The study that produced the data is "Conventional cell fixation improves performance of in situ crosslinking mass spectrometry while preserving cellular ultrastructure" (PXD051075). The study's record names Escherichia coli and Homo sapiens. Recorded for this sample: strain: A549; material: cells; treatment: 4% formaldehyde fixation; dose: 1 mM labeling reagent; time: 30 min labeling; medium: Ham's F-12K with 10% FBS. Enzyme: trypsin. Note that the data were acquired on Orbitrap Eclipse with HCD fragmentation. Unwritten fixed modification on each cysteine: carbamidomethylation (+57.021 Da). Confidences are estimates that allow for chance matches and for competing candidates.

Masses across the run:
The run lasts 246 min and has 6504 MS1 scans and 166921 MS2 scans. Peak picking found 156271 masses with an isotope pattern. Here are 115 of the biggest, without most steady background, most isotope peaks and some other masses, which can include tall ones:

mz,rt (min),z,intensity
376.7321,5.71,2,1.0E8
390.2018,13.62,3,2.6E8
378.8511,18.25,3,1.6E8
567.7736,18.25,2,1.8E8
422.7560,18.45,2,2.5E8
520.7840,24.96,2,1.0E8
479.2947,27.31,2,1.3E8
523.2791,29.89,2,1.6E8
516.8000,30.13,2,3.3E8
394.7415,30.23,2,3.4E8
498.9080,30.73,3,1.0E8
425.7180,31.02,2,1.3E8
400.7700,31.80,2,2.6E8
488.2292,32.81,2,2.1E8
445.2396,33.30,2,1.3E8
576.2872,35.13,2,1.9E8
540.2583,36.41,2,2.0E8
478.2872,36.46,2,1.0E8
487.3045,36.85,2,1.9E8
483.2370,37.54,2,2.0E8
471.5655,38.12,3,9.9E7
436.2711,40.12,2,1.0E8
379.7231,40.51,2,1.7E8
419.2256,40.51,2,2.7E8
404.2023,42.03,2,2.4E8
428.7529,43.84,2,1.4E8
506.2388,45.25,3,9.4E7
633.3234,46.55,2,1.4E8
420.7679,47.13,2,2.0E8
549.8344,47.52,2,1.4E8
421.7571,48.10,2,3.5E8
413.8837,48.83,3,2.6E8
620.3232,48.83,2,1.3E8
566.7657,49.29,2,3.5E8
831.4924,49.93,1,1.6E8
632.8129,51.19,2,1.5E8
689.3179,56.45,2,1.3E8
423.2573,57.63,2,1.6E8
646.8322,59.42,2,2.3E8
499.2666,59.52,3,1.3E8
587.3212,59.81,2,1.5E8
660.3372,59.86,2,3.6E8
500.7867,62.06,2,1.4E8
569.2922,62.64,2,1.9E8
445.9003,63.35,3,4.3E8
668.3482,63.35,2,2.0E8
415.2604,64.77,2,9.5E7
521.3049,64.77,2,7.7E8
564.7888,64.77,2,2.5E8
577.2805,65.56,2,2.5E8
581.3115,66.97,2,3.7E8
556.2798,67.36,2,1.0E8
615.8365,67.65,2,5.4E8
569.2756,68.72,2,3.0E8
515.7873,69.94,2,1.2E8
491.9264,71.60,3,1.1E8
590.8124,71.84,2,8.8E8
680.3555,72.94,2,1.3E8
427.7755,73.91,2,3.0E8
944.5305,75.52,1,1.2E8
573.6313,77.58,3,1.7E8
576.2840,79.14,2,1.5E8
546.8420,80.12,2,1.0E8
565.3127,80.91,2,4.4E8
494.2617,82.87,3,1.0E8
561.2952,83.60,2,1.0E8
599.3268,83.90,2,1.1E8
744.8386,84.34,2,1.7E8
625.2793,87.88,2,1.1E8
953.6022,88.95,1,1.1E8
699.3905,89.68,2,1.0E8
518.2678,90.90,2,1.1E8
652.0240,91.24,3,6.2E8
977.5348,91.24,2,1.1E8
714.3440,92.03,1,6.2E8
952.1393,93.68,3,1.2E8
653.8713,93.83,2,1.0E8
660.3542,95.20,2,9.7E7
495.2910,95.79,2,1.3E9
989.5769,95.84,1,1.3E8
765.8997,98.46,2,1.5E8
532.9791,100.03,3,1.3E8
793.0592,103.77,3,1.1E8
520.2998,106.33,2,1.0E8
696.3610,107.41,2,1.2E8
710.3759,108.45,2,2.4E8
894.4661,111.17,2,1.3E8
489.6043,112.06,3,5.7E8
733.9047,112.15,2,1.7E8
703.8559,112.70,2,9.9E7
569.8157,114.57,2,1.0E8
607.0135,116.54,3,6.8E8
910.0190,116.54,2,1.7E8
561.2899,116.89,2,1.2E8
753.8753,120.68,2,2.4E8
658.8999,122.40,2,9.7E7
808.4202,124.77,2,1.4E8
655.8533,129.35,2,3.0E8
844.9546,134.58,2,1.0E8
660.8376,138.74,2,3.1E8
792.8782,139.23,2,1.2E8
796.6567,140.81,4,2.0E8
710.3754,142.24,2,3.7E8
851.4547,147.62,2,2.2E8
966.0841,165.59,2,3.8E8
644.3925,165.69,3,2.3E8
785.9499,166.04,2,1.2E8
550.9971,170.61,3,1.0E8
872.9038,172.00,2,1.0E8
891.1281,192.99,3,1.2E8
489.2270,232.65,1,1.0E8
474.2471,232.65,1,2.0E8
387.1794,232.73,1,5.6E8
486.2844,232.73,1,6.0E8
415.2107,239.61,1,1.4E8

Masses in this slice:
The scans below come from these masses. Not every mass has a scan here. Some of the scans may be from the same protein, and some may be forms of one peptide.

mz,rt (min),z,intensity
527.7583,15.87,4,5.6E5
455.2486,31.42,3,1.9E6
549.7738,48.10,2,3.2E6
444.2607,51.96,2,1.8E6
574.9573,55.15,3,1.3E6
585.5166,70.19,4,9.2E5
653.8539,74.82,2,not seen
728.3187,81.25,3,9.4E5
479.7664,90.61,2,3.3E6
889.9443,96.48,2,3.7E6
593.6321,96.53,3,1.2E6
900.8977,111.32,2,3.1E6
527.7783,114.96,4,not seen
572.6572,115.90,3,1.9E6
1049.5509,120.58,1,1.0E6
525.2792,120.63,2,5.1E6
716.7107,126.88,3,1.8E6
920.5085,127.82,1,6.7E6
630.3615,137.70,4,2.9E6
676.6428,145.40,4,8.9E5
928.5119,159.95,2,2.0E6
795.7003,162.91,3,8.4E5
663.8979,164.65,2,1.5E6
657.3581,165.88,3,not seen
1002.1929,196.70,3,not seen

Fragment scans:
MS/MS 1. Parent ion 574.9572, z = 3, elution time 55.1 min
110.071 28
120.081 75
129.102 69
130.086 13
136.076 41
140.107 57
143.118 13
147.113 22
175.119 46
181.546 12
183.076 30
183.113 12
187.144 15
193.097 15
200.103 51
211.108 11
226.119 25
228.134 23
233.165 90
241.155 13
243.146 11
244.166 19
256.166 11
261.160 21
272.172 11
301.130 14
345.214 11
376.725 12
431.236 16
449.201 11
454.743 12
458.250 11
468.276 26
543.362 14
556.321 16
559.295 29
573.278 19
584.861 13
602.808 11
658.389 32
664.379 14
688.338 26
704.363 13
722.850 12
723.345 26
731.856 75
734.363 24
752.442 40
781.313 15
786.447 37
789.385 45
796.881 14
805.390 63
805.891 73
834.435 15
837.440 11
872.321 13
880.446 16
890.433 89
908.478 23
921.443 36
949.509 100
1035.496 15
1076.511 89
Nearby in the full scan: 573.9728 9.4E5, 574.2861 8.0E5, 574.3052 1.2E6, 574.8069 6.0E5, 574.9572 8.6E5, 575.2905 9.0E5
Candidate: IFGSNKWTTEQQQR (very high)
Source protein: ADP-ribosylation factor-like protein 6-interacting protein 1 (ARL6IP1, Q15041)
Fragment annotation: 120.08 is imm(F), 175.12 is y1, 233.17 is a2, 261.16 is b2, 431.24 is y3, 559.30 is y4, 602.81 is y9++, 688.34 is y5, 722.85 is y12-H2O++, 723.35 is y12-NH3++, 731.86 is y12++, 789.39 is y6, 796.88 is y13-NH3++, 805.39 is y13++, 805.89 is y13++ 13C, 890.43 is y7, 1076.51 is y8

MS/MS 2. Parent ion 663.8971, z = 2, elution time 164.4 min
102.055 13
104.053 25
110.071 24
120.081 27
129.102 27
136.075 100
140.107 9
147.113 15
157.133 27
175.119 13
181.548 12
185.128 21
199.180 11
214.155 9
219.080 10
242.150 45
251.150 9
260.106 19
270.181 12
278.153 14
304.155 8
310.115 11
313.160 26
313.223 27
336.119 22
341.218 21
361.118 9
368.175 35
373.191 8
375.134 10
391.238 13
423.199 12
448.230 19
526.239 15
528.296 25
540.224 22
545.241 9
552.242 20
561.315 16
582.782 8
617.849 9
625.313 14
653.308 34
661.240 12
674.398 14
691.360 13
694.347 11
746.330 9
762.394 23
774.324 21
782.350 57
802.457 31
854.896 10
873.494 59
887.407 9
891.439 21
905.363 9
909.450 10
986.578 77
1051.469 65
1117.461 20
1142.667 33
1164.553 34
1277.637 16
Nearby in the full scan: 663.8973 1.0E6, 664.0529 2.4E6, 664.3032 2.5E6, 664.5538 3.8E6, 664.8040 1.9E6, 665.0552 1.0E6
Candidate: ALGVLAQLIWSR (very high)
Source protein: Citrate synthase, mitochondrial (CS, O75390)
Fragment annotation: 157.13 is a2, 175.12 is y1, 185.13 is b2, 214.16 is a3, 242.15 is b3, 270.18 is internal LGV, 313.22 is a4, 341.22 is b4, 448.23 is y3, 561.32 is y4, 674.40 is y5, 802.46 is y6, 873.49 is y7, 986.58 is y8, 1142.67 is y10

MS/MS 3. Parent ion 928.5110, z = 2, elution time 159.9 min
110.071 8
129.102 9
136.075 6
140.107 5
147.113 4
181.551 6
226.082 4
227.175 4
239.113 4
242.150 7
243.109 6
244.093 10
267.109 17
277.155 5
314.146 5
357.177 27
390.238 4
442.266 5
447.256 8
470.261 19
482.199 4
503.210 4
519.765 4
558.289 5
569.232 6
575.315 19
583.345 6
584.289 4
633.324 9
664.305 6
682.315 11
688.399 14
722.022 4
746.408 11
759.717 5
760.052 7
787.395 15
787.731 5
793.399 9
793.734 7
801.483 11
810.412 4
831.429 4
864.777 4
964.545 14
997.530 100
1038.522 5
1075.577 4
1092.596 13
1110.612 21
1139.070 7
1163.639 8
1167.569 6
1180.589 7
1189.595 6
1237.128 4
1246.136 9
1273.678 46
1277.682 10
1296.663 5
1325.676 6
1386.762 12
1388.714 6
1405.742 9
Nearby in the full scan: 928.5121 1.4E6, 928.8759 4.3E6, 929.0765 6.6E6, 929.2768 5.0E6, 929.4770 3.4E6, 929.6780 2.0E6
Candidate: LDQLIYIPLPDEK[+56.0262]SR (high)
Source protein: Transitional endoplasmic reticulum ATPase (VCP, P55072)
Fragment annotation: 136.08 is imm(Y), 227.18 is internal LI, 242.15 is internal QL, 244.09 is internal DQ, 277.16 is internal IY, 357.18 is b3, 390.24 is internal LIY, 442.27 is a4, 470.26 is b4, 558.29 is y4-NH3, 575.32 is y4, 583.35 is b5, 746.41 is b6, 787.40 is y6, 997.53 is y8, 1092.60 is y9-H2O, 1110.61 is y9, 1273.68 is y10, 1386.76 is y11

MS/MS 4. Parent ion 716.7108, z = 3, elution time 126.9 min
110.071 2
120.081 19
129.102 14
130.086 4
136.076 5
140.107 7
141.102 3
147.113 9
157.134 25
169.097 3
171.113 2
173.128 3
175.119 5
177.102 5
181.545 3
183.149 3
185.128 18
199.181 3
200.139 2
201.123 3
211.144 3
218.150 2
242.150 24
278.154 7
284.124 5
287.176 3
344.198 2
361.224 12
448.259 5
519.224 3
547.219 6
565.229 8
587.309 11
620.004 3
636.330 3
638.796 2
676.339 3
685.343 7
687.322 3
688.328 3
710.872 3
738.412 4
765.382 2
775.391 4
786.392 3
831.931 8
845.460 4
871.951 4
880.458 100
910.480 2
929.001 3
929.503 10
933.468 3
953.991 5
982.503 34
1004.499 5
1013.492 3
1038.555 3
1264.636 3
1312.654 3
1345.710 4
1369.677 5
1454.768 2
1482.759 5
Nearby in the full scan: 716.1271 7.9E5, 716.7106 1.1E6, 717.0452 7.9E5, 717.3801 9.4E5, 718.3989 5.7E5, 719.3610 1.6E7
Candidate: ALGFPLERPK[+56.0262]SMSTEGLMK (moderate)
Source protein: Citrate synthase, mitochondrial (CS, O75390), if the peptide is right
Fragment annotation: 120.08 is imm(F), 129.10 is y1-H2O, 130.09 is y1-NH3, 147.11 is y1, 157.13 is a2, 171.11 is internal LG, 183.15 is internal PL-CO, 185.13 is b2, 211.14 is internal PL, 242.15 is b3, 278.15 is y2, 448.26 is y4, 636.33 is y16+++, 710.87 is y12++, 765.38 is y7, 775.39 is y13++, 831.93 is y14++, 871.95 is y15-NH3++, 880.46 is y15++, 953.99 is y16++, 982.50 is y17++, 1264.64 is y11

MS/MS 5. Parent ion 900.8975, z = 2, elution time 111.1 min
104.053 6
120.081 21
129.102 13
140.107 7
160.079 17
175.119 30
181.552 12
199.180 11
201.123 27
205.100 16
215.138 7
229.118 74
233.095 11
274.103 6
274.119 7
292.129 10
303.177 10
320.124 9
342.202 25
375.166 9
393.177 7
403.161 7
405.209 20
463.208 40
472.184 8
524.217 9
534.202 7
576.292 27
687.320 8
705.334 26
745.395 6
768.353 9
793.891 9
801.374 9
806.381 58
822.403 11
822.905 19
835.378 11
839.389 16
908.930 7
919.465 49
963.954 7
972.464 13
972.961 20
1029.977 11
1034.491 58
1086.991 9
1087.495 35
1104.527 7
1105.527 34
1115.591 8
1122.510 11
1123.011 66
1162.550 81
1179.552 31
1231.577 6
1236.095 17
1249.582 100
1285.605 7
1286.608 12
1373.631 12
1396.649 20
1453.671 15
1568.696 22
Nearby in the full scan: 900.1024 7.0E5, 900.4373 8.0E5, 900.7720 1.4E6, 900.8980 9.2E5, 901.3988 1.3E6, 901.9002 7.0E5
Candidate: MTN[+0.9840]GFSGADLTEICQR (very high)
Source protein: Transitional endoplasmic reticulum ATPase (VCP, P55072)
Fragment annotation: 104.05 is imm(M), 120.08 is imm(F), 175.12 is y1, 201.12 is internal DL-CO, 205.10 is a2, 215.14 is internal LT, 229.12 is internal DL, 233.10 is b2, 274.10 is internal TN[+0.9840]G, 274.12 is internal IC, 292.13 is internal GFS, 303.18 is y2, 320.12 is a3, 403.16 is internal EIC, 463.21 is y3, 534.20 is b5-H2O, 576.29 is y4, 687.32 is y5-H2O, 705.33 is y5, 806.38 is y6, 835.38 is y15++, 919.47 is y7, 1034.49 is y8, 1105.53 is y9, 1162.55 is y10, 1231.58 is y11-H2O, 1249.58 is y11, 1396.65 is y12, 1453.67 is y13, 1568.70 is y14

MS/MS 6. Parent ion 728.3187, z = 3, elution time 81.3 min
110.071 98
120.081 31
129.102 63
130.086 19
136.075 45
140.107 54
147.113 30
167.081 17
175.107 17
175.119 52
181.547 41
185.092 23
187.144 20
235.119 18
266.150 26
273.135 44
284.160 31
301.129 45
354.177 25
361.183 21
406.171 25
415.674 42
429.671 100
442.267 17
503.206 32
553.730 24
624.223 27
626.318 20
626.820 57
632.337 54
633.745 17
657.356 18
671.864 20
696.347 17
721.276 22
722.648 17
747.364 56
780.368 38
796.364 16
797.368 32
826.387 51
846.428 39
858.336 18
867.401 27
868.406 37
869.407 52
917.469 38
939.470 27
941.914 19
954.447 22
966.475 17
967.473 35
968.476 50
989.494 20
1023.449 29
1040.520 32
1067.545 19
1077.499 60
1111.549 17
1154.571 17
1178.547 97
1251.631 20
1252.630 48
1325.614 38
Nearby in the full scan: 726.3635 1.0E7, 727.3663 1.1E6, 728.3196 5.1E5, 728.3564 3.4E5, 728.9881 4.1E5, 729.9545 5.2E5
Candidate: HYCYPHFTCAVDTENIR (very high)
Source protein: Guanine nucleotide-binding protein G(s) subunit alpha isoforms short (GNAS, P63092) (or a close relative)
Fragment annotation: 110.07 is imm(H), 120.08 is imm(F), 136.08 is imm(Y), 175.12 is y1, 235.12 is internal PH, 266.15 is y4++, 273.14 is a2, 301.13 is b2, 429.67 is b6++, 503.21 is b7++, 553.73 is b8++, 624.22 is b4, 632.34 is y5, 633.75 is b9++, 721.28 is b5, 722.65 is parent-NH3+++, 747.36 is y6, 780.37 is y13++, 846.43 is y7, 858.34 is b6, 917.47 is y8, 941.91 is y15++, 1023.45 is y16++, 1077.50 is y9, 1178.55 is y10, 1325.61 is y11

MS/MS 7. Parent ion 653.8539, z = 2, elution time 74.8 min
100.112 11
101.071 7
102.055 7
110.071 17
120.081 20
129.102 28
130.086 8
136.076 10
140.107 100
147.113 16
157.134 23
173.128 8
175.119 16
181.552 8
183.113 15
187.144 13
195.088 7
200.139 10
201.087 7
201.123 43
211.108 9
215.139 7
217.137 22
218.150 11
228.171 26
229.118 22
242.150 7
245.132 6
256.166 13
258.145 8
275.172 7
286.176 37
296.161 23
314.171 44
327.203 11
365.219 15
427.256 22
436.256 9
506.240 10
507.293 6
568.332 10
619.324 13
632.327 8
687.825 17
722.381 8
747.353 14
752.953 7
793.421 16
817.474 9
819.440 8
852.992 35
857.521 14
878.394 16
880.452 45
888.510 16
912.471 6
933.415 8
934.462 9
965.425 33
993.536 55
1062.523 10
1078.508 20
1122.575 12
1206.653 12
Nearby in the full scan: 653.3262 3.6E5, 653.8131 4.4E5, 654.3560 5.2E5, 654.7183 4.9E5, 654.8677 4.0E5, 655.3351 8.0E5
Candidate: K[+56.0262]ELSANTAAFAK (high)
Source protein: Sorting nexin-2 (SNX2, O60749)
Fragment annotation: 102.06 is imm(E), 120.08 is imm(F), 129.10 is y1-H2O, 130.09 is y1-NH3, 147.11 is y1, 157.13 is a1, 200.14 is y2-H2O, 201.12 is y2-NH3, 218.15 is y2, 286.18 is a2, 296.16 is b2-H2O, 314.17 is b2, 365.22 is y3, 427.26 is b3, 436.26 is y4, 507.29 is y5, 722.38 is y7, 793.42 is y8, 880.45 is y9, 993.54 is y10, 1122.58 is y11

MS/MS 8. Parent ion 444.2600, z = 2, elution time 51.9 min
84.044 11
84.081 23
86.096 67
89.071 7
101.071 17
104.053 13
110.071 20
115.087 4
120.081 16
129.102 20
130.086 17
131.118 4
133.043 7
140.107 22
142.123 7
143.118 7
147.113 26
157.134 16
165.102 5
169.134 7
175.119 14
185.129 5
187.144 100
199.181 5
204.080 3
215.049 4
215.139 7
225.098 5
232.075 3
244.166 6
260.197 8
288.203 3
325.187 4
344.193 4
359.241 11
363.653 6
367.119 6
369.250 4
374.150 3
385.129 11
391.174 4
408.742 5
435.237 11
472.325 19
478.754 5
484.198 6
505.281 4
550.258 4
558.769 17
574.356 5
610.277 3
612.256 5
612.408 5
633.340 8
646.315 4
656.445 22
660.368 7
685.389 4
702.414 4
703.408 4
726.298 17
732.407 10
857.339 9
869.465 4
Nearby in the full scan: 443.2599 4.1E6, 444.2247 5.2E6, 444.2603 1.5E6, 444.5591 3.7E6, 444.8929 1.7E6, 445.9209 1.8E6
Candidate: ACK[+56.0262]LAIR (moderate)
Source protein: Transitional endoplasmic reticulum ATPase (VCP, P55072), if the peptide is right
Fragment annotation: 86.10 is imm(L/I), 133.04 is imm(C(cam)), 175.12 is y1, 204.08 is a2, 232.08 is b2, 288.20 is y2, 359.24 is y3, 369.25 is internal K[+56.0262]LA, 408.74 is y6++, 472.33 is y4, 656.45 is y5

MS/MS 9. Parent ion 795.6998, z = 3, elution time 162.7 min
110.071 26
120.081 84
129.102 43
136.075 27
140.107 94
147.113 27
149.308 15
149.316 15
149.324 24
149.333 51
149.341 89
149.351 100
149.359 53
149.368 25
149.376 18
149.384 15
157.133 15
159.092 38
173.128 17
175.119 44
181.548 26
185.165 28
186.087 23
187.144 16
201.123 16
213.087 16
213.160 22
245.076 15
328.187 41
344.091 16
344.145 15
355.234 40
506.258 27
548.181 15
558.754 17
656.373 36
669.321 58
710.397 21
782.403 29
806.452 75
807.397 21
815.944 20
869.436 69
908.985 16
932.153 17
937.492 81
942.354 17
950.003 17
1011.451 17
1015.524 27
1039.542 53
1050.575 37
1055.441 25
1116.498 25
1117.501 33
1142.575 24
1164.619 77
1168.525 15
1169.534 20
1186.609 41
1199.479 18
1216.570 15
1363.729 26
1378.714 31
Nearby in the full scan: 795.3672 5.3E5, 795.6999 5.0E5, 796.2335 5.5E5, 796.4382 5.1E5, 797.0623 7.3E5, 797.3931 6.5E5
Candidate: ANPDPN[+0.9840]CCLGVFGLSLYTTER (moderate); AN[+0.9840]PDPNCCLGVFGLSLYTTER (very low)
Source protein: Transformer-2 protein homolog beta (TRA2B, P62995), if the peptide is right
Fragment annotation under the best match: 120.08 is imm(F), 136.08 is imm(Y), 175.12 is y1, 186.09 is b2, 506.26 is y4, 669.32 is y5, 782.40 is y6, 869.44 is y7, 1039.54 is y9, 1186.61 is y10, 1199.48 is b11

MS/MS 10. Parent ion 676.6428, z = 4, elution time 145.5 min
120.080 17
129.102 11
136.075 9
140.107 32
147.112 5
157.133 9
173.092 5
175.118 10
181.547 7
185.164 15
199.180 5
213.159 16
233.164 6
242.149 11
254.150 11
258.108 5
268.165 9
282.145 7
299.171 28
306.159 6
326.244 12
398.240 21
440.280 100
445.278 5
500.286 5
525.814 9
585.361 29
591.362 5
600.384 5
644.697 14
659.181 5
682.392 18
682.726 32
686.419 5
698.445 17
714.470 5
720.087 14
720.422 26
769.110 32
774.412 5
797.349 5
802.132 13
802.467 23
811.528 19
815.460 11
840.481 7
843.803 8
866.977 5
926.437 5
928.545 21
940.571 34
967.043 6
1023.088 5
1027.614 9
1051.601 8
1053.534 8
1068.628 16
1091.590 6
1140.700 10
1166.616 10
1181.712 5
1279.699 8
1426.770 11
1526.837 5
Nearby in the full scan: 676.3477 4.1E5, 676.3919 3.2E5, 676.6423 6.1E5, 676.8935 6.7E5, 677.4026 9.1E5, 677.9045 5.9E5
Candidate: K[+56.0262]NVFIIGATNRPDIIDPAILRPGR picked at isotope +1 (low)
Source protein: Transitional endoplasmic reticulum ATPase (VCP, P55072), if the peptide is right
Fragment annotation: 120.08 is imm(F), 157.13 is a1, 175.12 is y1, 242.15 is internal IGA, 282.15 is b2-NH3, 299.17 is b2, 398.24 is b3, 440.28 is y8++, 644.70 is y18+++, 682.39 is y19+++, 682.73 is y19+++ 13C, 720.09 is y20+++, 720.42 is y20+++ 13C, 769.11 is y21+++, 802.13 is y22+++, 802.47 is y22+++ 13C, 1023.09 is y19++

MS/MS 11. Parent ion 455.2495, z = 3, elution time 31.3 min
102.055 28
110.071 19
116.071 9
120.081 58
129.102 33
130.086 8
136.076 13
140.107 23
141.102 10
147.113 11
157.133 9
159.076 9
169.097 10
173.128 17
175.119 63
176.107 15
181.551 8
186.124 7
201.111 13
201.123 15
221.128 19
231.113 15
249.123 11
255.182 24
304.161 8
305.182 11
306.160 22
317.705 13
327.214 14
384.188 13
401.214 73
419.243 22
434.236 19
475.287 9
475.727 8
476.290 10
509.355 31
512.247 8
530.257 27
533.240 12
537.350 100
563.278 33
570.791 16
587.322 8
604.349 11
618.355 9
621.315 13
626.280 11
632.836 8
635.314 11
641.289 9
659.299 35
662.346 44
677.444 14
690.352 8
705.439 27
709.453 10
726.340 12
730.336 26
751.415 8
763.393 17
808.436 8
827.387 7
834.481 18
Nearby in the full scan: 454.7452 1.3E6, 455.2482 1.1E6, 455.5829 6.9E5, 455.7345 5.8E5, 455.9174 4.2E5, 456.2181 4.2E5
Candidate: VARPLPAEEPER (very high)
Source protein: DNA (cytosine-5)-methyltransferase 1 (DNMT1, P26358)
Fragment annotation: 102.06 is imm(E), 175.12 is y1, 201.11 is y3++, 304.16 is y2, 317.71 is b6++, 327.21 is b3, 384.19 is y3-NH3, 401.21 is y3, 509.36 is a5, 512.25 is y4-H2O, 530.26 is y4, 537.35 is b5, 632.84 is y11++, 641.29 is y5-H2O, 659.30 is y5, 677.44 is a7, 705.44 is b7, 730.34 is y6, 827.39 is y7, 834.48 is b8

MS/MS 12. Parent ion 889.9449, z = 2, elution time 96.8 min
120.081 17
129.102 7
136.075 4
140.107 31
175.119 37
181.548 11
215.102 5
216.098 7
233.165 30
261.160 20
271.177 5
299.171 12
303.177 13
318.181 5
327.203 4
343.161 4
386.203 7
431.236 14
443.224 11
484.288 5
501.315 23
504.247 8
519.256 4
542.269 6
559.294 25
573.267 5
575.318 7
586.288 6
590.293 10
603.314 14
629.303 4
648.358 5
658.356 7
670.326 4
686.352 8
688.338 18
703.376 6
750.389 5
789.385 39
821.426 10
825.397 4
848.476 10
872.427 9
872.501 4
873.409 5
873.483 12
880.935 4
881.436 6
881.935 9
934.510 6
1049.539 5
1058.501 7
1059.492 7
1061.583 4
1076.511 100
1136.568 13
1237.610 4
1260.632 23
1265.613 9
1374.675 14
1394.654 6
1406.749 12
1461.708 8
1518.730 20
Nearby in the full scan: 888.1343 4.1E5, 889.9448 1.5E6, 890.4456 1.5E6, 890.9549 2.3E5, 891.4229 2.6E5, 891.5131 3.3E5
Relative to scan 1, the neutral mass is about 56.03 Da heavier. The peaks in common include scan 1's b2, y1, y3, y4, y5, y6 and y8.
Candidate: IFGSNK[+56.0262]WTTEQQQR (high)
Source protein: ADP-ribosylation factor-like protein 6-interacting protein 1 (ARL6IP1, Q15041)
Fragment annotation: 120.08 is imm(F), 175.12 is y1, 233.17 is a2, 261.16 is b2, 271.18 is internal NK[+56.0262]-CO, 299.17 is internal NK[+56.0262], 303.18 is y2, 318.18 is b3, 386.20 is internal SNK[+56.0262], 431.24 is y3, 443.22 is internal GSNK[+56.0262], 519.26 is b5, 542.27 is y4-NH3, 559.29 is y4, 670.33 is y5-H2O, 686.35 is b6-NH3, 688.34 is y5, 703.38 is b6, 789.39 is y6, 872.43 is b7-NH3, 873.41 is y7-NH3, 880.94 is parent-H2O++, 881.44 is parent-NH3++, 881.94 is parent-NH3++ 13C, 1058.50 is y8-H2O, 1059.49 is y8-NH3, 1076.51 is y8, 1260.63 is y9, 1374.68 is y10, 1461.71 is y11, 1518.73 is y12

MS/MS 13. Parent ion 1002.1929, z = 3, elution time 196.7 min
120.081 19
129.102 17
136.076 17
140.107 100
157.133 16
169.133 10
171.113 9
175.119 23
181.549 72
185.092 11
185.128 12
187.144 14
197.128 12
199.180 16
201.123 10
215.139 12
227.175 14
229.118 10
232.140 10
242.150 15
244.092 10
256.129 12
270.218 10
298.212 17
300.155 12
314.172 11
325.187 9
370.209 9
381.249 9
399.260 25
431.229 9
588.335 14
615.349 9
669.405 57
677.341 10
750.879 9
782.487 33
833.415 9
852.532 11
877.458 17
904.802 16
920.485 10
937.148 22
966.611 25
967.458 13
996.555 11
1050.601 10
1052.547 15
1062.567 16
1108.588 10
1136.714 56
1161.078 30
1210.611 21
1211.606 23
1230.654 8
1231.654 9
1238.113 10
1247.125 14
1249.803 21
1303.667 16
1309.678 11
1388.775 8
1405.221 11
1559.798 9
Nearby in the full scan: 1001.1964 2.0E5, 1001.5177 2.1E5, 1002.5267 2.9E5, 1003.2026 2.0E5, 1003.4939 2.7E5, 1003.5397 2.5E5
Candidate: LTGSYNTMVGNNEGSMVLGLK[+56.0262]LPNLLGR (low)
Source protein: Sorting and assembly machinery component 50 homolog (SAMM50, Q9Y512), if the peptide is right
Fragment annotation: 136.08 is imm(Y), 175.12 is y1, 187.14 is a2, 197.13 is b2-H2O, 215.14 is b2, 232.14 is y2, 325.19 is internal LPN, 431.23 is internal SMVL, 669.41 is y6, 782.49 is y7, 966.61 is y8, 967.46 is b9, 1136.71 is y10, 1249.80 is y11

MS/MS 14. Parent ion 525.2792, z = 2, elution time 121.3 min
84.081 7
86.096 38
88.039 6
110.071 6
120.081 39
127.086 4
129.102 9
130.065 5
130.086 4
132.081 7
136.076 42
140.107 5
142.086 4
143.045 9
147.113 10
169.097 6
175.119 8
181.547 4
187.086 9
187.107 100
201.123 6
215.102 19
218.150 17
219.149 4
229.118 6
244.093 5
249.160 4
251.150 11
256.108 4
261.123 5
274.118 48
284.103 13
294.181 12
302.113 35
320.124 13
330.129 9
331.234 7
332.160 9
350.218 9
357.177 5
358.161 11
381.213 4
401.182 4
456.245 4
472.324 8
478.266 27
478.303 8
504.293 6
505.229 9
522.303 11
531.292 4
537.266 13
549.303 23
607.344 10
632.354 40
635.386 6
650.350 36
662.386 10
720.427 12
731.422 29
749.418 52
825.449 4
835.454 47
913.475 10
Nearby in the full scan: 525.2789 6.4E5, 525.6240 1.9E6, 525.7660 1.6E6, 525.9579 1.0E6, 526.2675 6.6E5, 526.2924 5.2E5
Candidate: DVDLEFLAK (very high)
Source protein: Transitional endoplasmic reticulum ATPase (VCP, P55072)
Fragment annotation: 84.08 is imm(K-NH3), 86.10 is imm(L/I), 88.04 is a1, 120.08 is imm(F), 129.10 is y1-H2O, 130.09 is y1-NH3, 147.11 is y1, 187.11 is a2, 201.12 is y2-NH3, 215.10 is b2, 218.15 is y2, 330.13 is b3, 331.23 is y3, 358.16 is internal DLE, 478.30 is y4, 505.23 is internal DLEF, 607.34 is y5, 720.43 is y6, 835.45 is y7
Probably mixed in: LHVTALDYLAPYAK, charge 3, m/z 525.62; its peaks: 251.15 is b2, 350.22 is b3, 381.21 is y3, 478.27 is y4, 522.30 is b5, 549.30 is y5, 635.39 is b6, 662.39 is y6, 825.45 is y7, 913.48 is b8

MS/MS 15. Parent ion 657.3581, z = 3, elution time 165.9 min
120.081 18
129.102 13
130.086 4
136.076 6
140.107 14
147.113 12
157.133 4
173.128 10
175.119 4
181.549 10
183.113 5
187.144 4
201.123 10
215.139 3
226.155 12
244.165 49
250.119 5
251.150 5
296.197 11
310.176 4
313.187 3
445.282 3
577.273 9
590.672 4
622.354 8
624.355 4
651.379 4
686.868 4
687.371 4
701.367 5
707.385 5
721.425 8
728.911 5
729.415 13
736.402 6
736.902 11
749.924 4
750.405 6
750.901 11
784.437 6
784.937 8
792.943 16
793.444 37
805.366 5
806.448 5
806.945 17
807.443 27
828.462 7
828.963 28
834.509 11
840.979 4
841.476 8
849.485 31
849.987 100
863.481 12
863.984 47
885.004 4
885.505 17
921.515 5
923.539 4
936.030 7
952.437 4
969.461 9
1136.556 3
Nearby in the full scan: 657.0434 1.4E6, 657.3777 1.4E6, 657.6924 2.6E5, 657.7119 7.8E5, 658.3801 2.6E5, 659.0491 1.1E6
Candidate: HLPNDPMFK[+56.0262]LVAQLYK (low)
Source protein: Citrate synthase, mitochondrial (CS, O75390), if the peptide is right
Fragment annotation: 120.08 is imm(F), 129.10 is y1-H2O, 130.09 is y1-NH3, 136.08 is imm(Y), 147.11 is y1, 251.15 is b2, 310.18 is y2, 577.27 is b5, 622.35 is y5, 701.37 is b12-H2O++, 721.43 is y6, 805.37 is b7, 834.51 is y7, 952.44 is b8, 1136.56 is b9

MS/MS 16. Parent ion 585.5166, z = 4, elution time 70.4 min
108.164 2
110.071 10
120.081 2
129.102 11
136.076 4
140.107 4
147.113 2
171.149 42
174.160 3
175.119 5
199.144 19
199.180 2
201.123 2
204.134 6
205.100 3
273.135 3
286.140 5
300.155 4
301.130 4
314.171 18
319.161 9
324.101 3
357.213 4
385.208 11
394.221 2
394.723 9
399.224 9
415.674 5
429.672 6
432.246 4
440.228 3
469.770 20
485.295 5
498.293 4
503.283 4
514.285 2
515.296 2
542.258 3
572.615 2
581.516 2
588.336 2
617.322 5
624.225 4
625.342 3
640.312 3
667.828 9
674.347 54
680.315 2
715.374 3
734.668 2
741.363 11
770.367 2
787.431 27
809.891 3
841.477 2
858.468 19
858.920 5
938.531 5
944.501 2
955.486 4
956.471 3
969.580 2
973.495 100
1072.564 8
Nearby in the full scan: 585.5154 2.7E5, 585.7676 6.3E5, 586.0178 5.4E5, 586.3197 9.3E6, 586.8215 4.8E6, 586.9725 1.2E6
Against scan 6, this peptide measures about 156.10 Da heavier. Recurring here: scan 6's b2, b4, b6++ and y1.
Candidate: HYCYPHFTCAVDTENIRR (high)
Source protein: Guanine nucleotide-binding protein G(s) subunit alpha isoforms short (GNAS, P63092) (or a close relative)
Fragment annotation: 110.07 is imm(H), 120.08 is imm(F), 136.08 is imm(Y), 175.12 is y1, 273.14 is a2, 301.13 is b2, 394.72 is y6++, 429.67 is b6++, 572.62 is y14+++, 624.23 is b4, 667.83 is y11++, 680.32 is y16+++, 734.67 is y17+++, 741.36 is y12++, 809.89 is y13++
Probably mixed in: VVDALGNAIDGK, charge 2, m/z 586.32; its peaks: 147.11 is y1, 199.14 is b2, 204.13 is y2, 314.17 is b3, 319.16 is y3, 385.21 is b4, 432.25 is y4, 498.29 is b5, 503.28 is y5, 617.32 is y6, 674.35 is y7, 787.43 is y8, 858.47 is y9, 973.50 is y10, 1072.56 is y11

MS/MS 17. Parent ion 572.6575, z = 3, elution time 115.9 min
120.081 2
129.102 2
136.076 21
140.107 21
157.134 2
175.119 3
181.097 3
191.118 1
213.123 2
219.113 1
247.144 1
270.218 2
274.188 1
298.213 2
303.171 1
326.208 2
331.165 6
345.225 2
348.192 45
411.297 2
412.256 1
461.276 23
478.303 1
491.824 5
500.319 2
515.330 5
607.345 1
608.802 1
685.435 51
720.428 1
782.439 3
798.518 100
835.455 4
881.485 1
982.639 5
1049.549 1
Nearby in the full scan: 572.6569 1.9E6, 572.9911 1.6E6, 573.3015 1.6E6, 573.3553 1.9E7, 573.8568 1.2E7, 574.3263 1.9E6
Candidate: KSPVAK[+56.0262]DVDLEFLAK (very low); K[+56.0262]SPVAKDVDLEFLAK (very low)
Source protein: Transitional endoplasmic reticulum ATPase (VCP, P55072), if the peptide is right
Fragment annotation under the best match: 120.08 is imm(F), 129.10 is y1-H2O, 412.26 is b4, 461.28 is y4-NH3, 478.30 is y4, 607.35 is y5, 720.43 is y6, 782.44 is b7, 835.46 is y7, 1049.55 is y9

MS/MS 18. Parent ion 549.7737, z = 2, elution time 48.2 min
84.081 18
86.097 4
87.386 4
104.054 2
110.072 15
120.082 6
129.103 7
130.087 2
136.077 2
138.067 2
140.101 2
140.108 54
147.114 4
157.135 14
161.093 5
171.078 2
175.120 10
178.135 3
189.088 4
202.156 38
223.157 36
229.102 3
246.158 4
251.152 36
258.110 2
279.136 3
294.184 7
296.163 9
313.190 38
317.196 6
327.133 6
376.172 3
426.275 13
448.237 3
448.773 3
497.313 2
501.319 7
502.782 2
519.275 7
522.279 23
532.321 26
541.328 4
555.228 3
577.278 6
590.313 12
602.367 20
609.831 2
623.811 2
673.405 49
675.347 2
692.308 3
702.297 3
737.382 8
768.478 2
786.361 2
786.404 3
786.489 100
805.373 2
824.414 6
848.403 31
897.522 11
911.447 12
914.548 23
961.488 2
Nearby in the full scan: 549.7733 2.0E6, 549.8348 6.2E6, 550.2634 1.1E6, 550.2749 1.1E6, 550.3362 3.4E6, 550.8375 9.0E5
Candidate: HLPNDPMFK (very high)
Source protein: Citrate synthase, mitochondrial (CS, O75390)
Fragment annotation: 84.08 is imm(K-NH3), 86.10 is imm(L/I), 104.05 is imm(M), 110.07 is imm(H), 120.08 is imm(F), 129.10 is y1-H2O, 130.09 is y1-NH3, 147.11 is y1, 223.16 is a2, 251.15 is b2, 294.18 is y2, 327.13 is internal PND, 376.17 is internal PMF, 522.28 is y4, 555.23 is internal PNDPM, 577.28 is b5, 702.30 is internal PNDPMF, 805.37 is b7, 848.40 is y7, 961.49 is y8
Probably mixed in: TSSSFAAAMAR, charge 2, m/z 550.26; its peaks: 175.12 is y1, 189.09 is b2, 246.16 is y2, 448.24 is y4, 519.28 is y5, 590.31 is y6, 737.38 is y7, 824.41 is y8, 911.45 is y9

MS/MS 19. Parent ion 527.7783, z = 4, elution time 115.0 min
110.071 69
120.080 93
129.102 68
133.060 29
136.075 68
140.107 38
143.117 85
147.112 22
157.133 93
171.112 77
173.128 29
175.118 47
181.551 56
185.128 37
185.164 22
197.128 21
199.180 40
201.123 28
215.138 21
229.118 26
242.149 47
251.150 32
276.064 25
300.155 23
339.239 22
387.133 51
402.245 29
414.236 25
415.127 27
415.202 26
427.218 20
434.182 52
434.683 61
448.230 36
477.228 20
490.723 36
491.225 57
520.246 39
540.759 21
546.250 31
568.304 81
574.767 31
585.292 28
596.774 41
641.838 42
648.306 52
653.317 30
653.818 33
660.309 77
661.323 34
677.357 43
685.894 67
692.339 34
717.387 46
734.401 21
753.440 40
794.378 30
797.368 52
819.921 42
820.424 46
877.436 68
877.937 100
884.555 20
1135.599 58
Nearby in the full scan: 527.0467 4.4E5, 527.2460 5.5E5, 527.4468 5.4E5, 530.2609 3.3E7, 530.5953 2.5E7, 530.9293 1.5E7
Candidate: VAAIDN[+0.9840]GLAFPLKHPDSWR (high)
Source protein: Phosphatidylinositol 4-kinase type 2-alpha (PI4K2A, Q9BTU6)
Fragment annotation: 110.07 is imm(H), 120.08 is imm(F), 143.12 is a2, 171.11 is b2, 175.12 is y1, 242.15 is b3, 300.16 is internal AID, 339.24 is internal PLK, 448.23 is y3, 568.30 is y9++, 585.29 is b6, 641.84 is y10++, 660.31 is y5, 677.36 is y11++, 797.37 is y6, 819.92 is y14++, 820.42 is y14++ 13C, 877.44 is y15++, 877.94 is y15++ 13C, 1135.60 is y9

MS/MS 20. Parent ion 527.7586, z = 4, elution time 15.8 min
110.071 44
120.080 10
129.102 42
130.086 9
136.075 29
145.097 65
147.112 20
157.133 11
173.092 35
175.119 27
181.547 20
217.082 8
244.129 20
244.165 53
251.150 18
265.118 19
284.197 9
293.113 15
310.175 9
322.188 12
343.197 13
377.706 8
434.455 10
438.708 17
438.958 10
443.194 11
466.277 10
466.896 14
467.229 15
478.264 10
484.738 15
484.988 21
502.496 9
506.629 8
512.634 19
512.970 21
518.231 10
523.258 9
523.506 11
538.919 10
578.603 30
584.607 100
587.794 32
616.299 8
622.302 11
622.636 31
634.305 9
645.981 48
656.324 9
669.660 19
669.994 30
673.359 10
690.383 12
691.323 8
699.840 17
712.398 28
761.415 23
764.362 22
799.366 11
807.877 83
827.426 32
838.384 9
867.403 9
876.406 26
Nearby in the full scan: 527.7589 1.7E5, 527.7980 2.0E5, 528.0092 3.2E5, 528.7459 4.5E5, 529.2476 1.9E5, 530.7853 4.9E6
Candidate: TAALHSESHTERDQEIQR (very high)
Source protein: Liprin-beta-2 (PPFIBP2, Q8ND30)
Fragment annotation: 110.07 is imm(H), 145.10 is a2, 173.09 is b2, 175.12 is y1, 217.08 is internal SE, 244.13 is b3, 251.15 is internal LH, 322.19 is internal ALH, 466.90 is y11+++, 467.23 is y11+++ 13C, 484.74 is y16++++, 484.99 is y16++++ 13C, 502.50 is y17++++, 523.26 is parent-H2O++++, 523.51 is parent-NH3++++, 538.92 is y13+++, 584.61 is y14+++, 587.79 is y9++, 622.30 is y15+++, 645.98 is y16+++, 656.32 is y10++, 669.66 is y17+++, 669.99 is y17+++ 13C, 673.36 is y5, 691.32 is y11-NH3++, 699.84 is y11++, 764.36 is y12++, 799.37 is y13-NH3++, 807.88 is y13++, 867.40 is y14-H2O++, 876.41 is y14++

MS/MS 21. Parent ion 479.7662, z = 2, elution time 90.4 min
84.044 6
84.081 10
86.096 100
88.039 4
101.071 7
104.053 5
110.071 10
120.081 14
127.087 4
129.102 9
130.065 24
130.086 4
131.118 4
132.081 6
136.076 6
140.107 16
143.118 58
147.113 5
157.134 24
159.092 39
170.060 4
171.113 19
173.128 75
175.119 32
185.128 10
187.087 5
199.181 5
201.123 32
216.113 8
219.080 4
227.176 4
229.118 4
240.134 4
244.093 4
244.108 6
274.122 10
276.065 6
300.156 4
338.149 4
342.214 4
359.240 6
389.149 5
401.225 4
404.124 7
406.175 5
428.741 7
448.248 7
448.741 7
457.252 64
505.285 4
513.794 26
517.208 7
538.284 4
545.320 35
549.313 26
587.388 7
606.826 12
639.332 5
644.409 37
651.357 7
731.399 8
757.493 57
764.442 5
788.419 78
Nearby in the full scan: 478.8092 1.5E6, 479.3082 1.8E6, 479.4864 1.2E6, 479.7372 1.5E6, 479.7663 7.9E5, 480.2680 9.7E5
Candidate: AVGWWK[+56.0262]R (high)
Source protein: ADP-ribosylation factor-like protein 6-interacting protein 1 (ARL6IP1, Q15041)
Fragment annotation: 143.12 is a2, 159.09 is imm(W), 171.11 is b2, 175.12 is y1, 342.21 is y2-NH3, 359.24 is y2, 545.32 is y3, 731.40 is y4, 788.42 is y5

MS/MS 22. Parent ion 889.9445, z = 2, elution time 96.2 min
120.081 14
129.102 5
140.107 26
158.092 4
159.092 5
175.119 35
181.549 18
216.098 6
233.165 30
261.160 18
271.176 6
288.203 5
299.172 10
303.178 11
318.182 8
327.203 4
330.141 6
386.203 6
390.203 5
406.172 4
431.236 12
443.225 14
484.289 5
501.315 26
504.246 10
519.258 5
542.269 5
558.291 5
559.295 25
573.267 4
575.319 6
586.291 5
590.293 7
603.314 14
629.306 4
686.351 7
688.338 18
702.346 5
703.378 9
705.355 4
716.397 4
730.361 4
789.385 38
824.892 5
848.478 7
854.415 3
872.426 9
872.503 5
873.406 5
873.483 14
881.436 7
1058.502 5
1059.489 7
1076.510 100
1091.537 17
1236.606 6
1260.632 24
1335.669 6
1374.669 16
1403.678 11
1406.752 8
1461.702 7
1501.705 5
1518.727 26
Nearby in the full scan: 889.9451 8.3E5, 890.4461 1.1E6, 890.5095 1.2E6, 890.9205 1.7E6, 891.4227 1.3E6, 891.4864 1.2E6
The same precursor as scan 12. The peaks in common include that scan's y4, y5, y6, y8, y9, y10, y11 and y12.
Candidate: IFGSNK[+56.0262]WTTEQQQR (high)
Source protein: ADP-ribosylation factor-like protein 6-interacting protein 1 (ARL6IP1, Q15041)
Fragment annotation: 120.08 is imm(F), 158.09 is y1-NH3, 159.09 is imm(W), 175.12 is y1, 233.17 is a2, 261.16 is b2, 271.18 is internal NK[+56.0262]-CO, 299.17 is internal NK[+56.0262], 303.18 is y2, 318.18 is b3, 386.20 is internal SNK[+56.0262], 406.17 is internal FGSN, 431.24 is y3, 443.23 is internal GSNK[+56.0262], 519.26 is b5, 542.27 is y4-NH3, 559.30 is y4, 686.35 is b6-NH3, 688.34 is y5, 703.38 is b6, 789.39 is y6, 824.89 is y13-NH3++, 872.43 is b7-NH3, 873.41 is y7-NH3, 881.44 is parent-NH3++, 1058.50 is y8-H2O, 1059.49 is y8-NH3, 1076.51 is y8, 1260.63 is y9, 1374.67 is y10, 1461.70 is y11, 1501.71 is y12-NH3, 1518.73 is y12

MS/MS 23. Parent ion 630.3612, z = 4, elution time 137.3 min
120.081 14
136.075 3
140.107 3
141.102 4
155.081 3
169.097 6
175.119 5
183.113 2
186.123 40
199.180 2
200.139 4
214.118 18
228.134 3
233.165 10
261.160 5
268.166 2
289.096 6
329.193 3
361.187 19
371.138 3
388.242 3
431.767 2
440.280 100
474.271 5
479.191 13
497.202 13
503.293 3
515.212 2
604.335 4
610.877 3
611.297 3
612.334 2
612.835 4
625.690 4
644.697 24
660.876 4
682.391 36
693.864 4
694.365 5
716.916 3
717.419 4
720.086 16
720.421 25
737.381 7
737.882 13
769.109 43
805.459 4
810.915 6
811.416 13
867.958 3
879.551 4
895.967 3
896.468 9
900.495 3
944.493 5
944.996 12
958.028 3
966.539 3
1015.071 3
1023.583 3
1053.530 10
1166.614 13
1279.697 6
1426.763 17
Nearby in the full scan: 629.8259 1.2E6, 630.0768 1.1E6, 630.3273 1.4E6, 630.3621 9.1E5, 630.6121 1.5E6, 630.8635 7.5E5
Candidate: NVFIIGATNRPDIIDPAILRPGR (high)
Source protein: Transitional endoplasmic reticulum ATPase (VCP, P55072)
Fragment annotation: 120.08 is imm(F), 141.10 is internal PA-CO, 155.08 is internal PG, 169.10 is internal PA, 175.12 is y1, 186.12 is a2, 214.12 is b2, 233.17 is internal FI-CO, 261.16 is internal FI, 329.19 is y3, 361.19 is b3, 431.77 is y8-NH3++, 440.28 is y8++, 474.27 is b4, 610.88 is y11++, 625.69 is y17+++, 644.70 is y18+++, 682.39 is y19+++, 716.92 is y13++, 717.42 is y13++ 13C, 720.09 is y20+++, 720.42 is y20+++ 13C, 769.11 is y21+++, 879.55 is y8, 895.97 is b17-NH3++, 958.03 is y18-NH3++, 966.54 is y18++

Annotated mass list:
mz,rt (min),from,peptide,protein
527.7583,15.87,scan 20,TAALHSESHTERDQEIQR,PPFIBP2
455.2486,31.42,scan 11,VARPLPAEEPER,DNMT1
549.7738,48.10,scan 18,HLPNDPMFK,CS
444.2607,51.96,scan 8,ACK[+56.0262]LAIR (uncertain),"VCP, if the peptide is right"
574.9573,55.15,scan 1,IFGSNKWTTEQQQR,ARL6IP1
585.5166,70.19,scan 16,HYCYPHFTCAVDTENIRR,GNAS (or a close relative)
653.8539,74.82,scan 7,K[+56.0262]ELSANTAAFAK,SNX2
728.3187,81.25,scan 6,HYCYPHFTCAVDTENIR,GNAS (or a close relative)
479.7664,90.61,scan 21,AVGWWK[+56.0262]R,ARL6IP1
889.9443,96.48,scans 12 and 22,IFGSNK[+56.0262]WTTEQQQR,ARL6IP1
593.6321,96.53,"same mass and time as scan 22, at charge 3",IFGSNK[+56.0262]WTTEQQQR,ARL6IP1
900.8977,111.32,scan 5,MTN[+0.9840]GFSGADLTEICQR,VCP
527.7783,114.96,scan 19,VAAIDN[+0.9840]GLAFPLKHPDSWR,PI4K2A
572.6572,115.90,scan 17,KSPVAK[+56.0262]DVDLEFLAK (only a guess),"VCP, if the peptide is right"
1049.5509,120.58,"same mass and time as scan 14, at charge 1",DVDLEFLAK,VCP
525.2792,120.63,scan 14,DVDLEFLAK,VCP
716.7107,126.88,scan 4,ALGFPLERPK[+56.0262]SMSTEGLMK (uncertain),"CS, if the peptide is right"
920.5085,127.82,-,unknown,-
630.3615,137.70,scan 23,NVFIIGATNRPDIIDPAILRPGR,VCP
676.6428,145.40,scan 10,K[+56.0262]NVFIIGATNRPDIIDPAILRPGR picked at isotope +1 (only a guess),"VCP, if the peptide is right"
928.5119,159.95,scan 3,LDQLIYIPLPDEK[+56.0262]SR,VCP
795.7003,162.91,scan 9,ANPDPN[+0.9840]CCLGVFGLSLYTTER (uncertain),"TRA2B, if the peptide is right"
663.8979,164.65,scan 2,ALGVLAQLIWSR,CS
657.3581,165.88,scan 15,HLPNDPMFK[+56.0262]LVAQLYK (only a guess),"CS, if the peptide is right"
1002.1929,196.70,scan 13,LTGSYNTMVGNNEGSMVLGLK[+56.0262]LPNLLGR (only a guess),"SAMM50, if the peptide is right"

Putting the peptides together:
- Scans 1, 12, 21 and 22: 2 peptides of ADP-ribosylation factor-like protein 6-interacting protein 1 (ARL6IP1, Q15041). These scans cover residues 91-104 and 119-125 of its 203 residues.
- Scans 2 and 18: 2 peptides of Citrate synthase, mitochondrial (CS, O75390). These scans cover residues 367-375 and 429-440 of its 466 residues. Scans 4 and 15 may belong here too.
- Scans 3, 5, 14 and 23: 4 peptides of Transitional endoplasmic reticulum ATPase (VCP, P55072). These scans cover residues 616-653 and 669-693 of its 806 residues. Scans 8, 10 and 17 may belong here too.
- Scans 6 and 16: 2 peptides of Guanine nucleotide-binding protein G(s) subunit alpha isoforms short (GNAS, P63092). These scans cover residues 357-374 of its 394 residues. Each could also come from a close relative.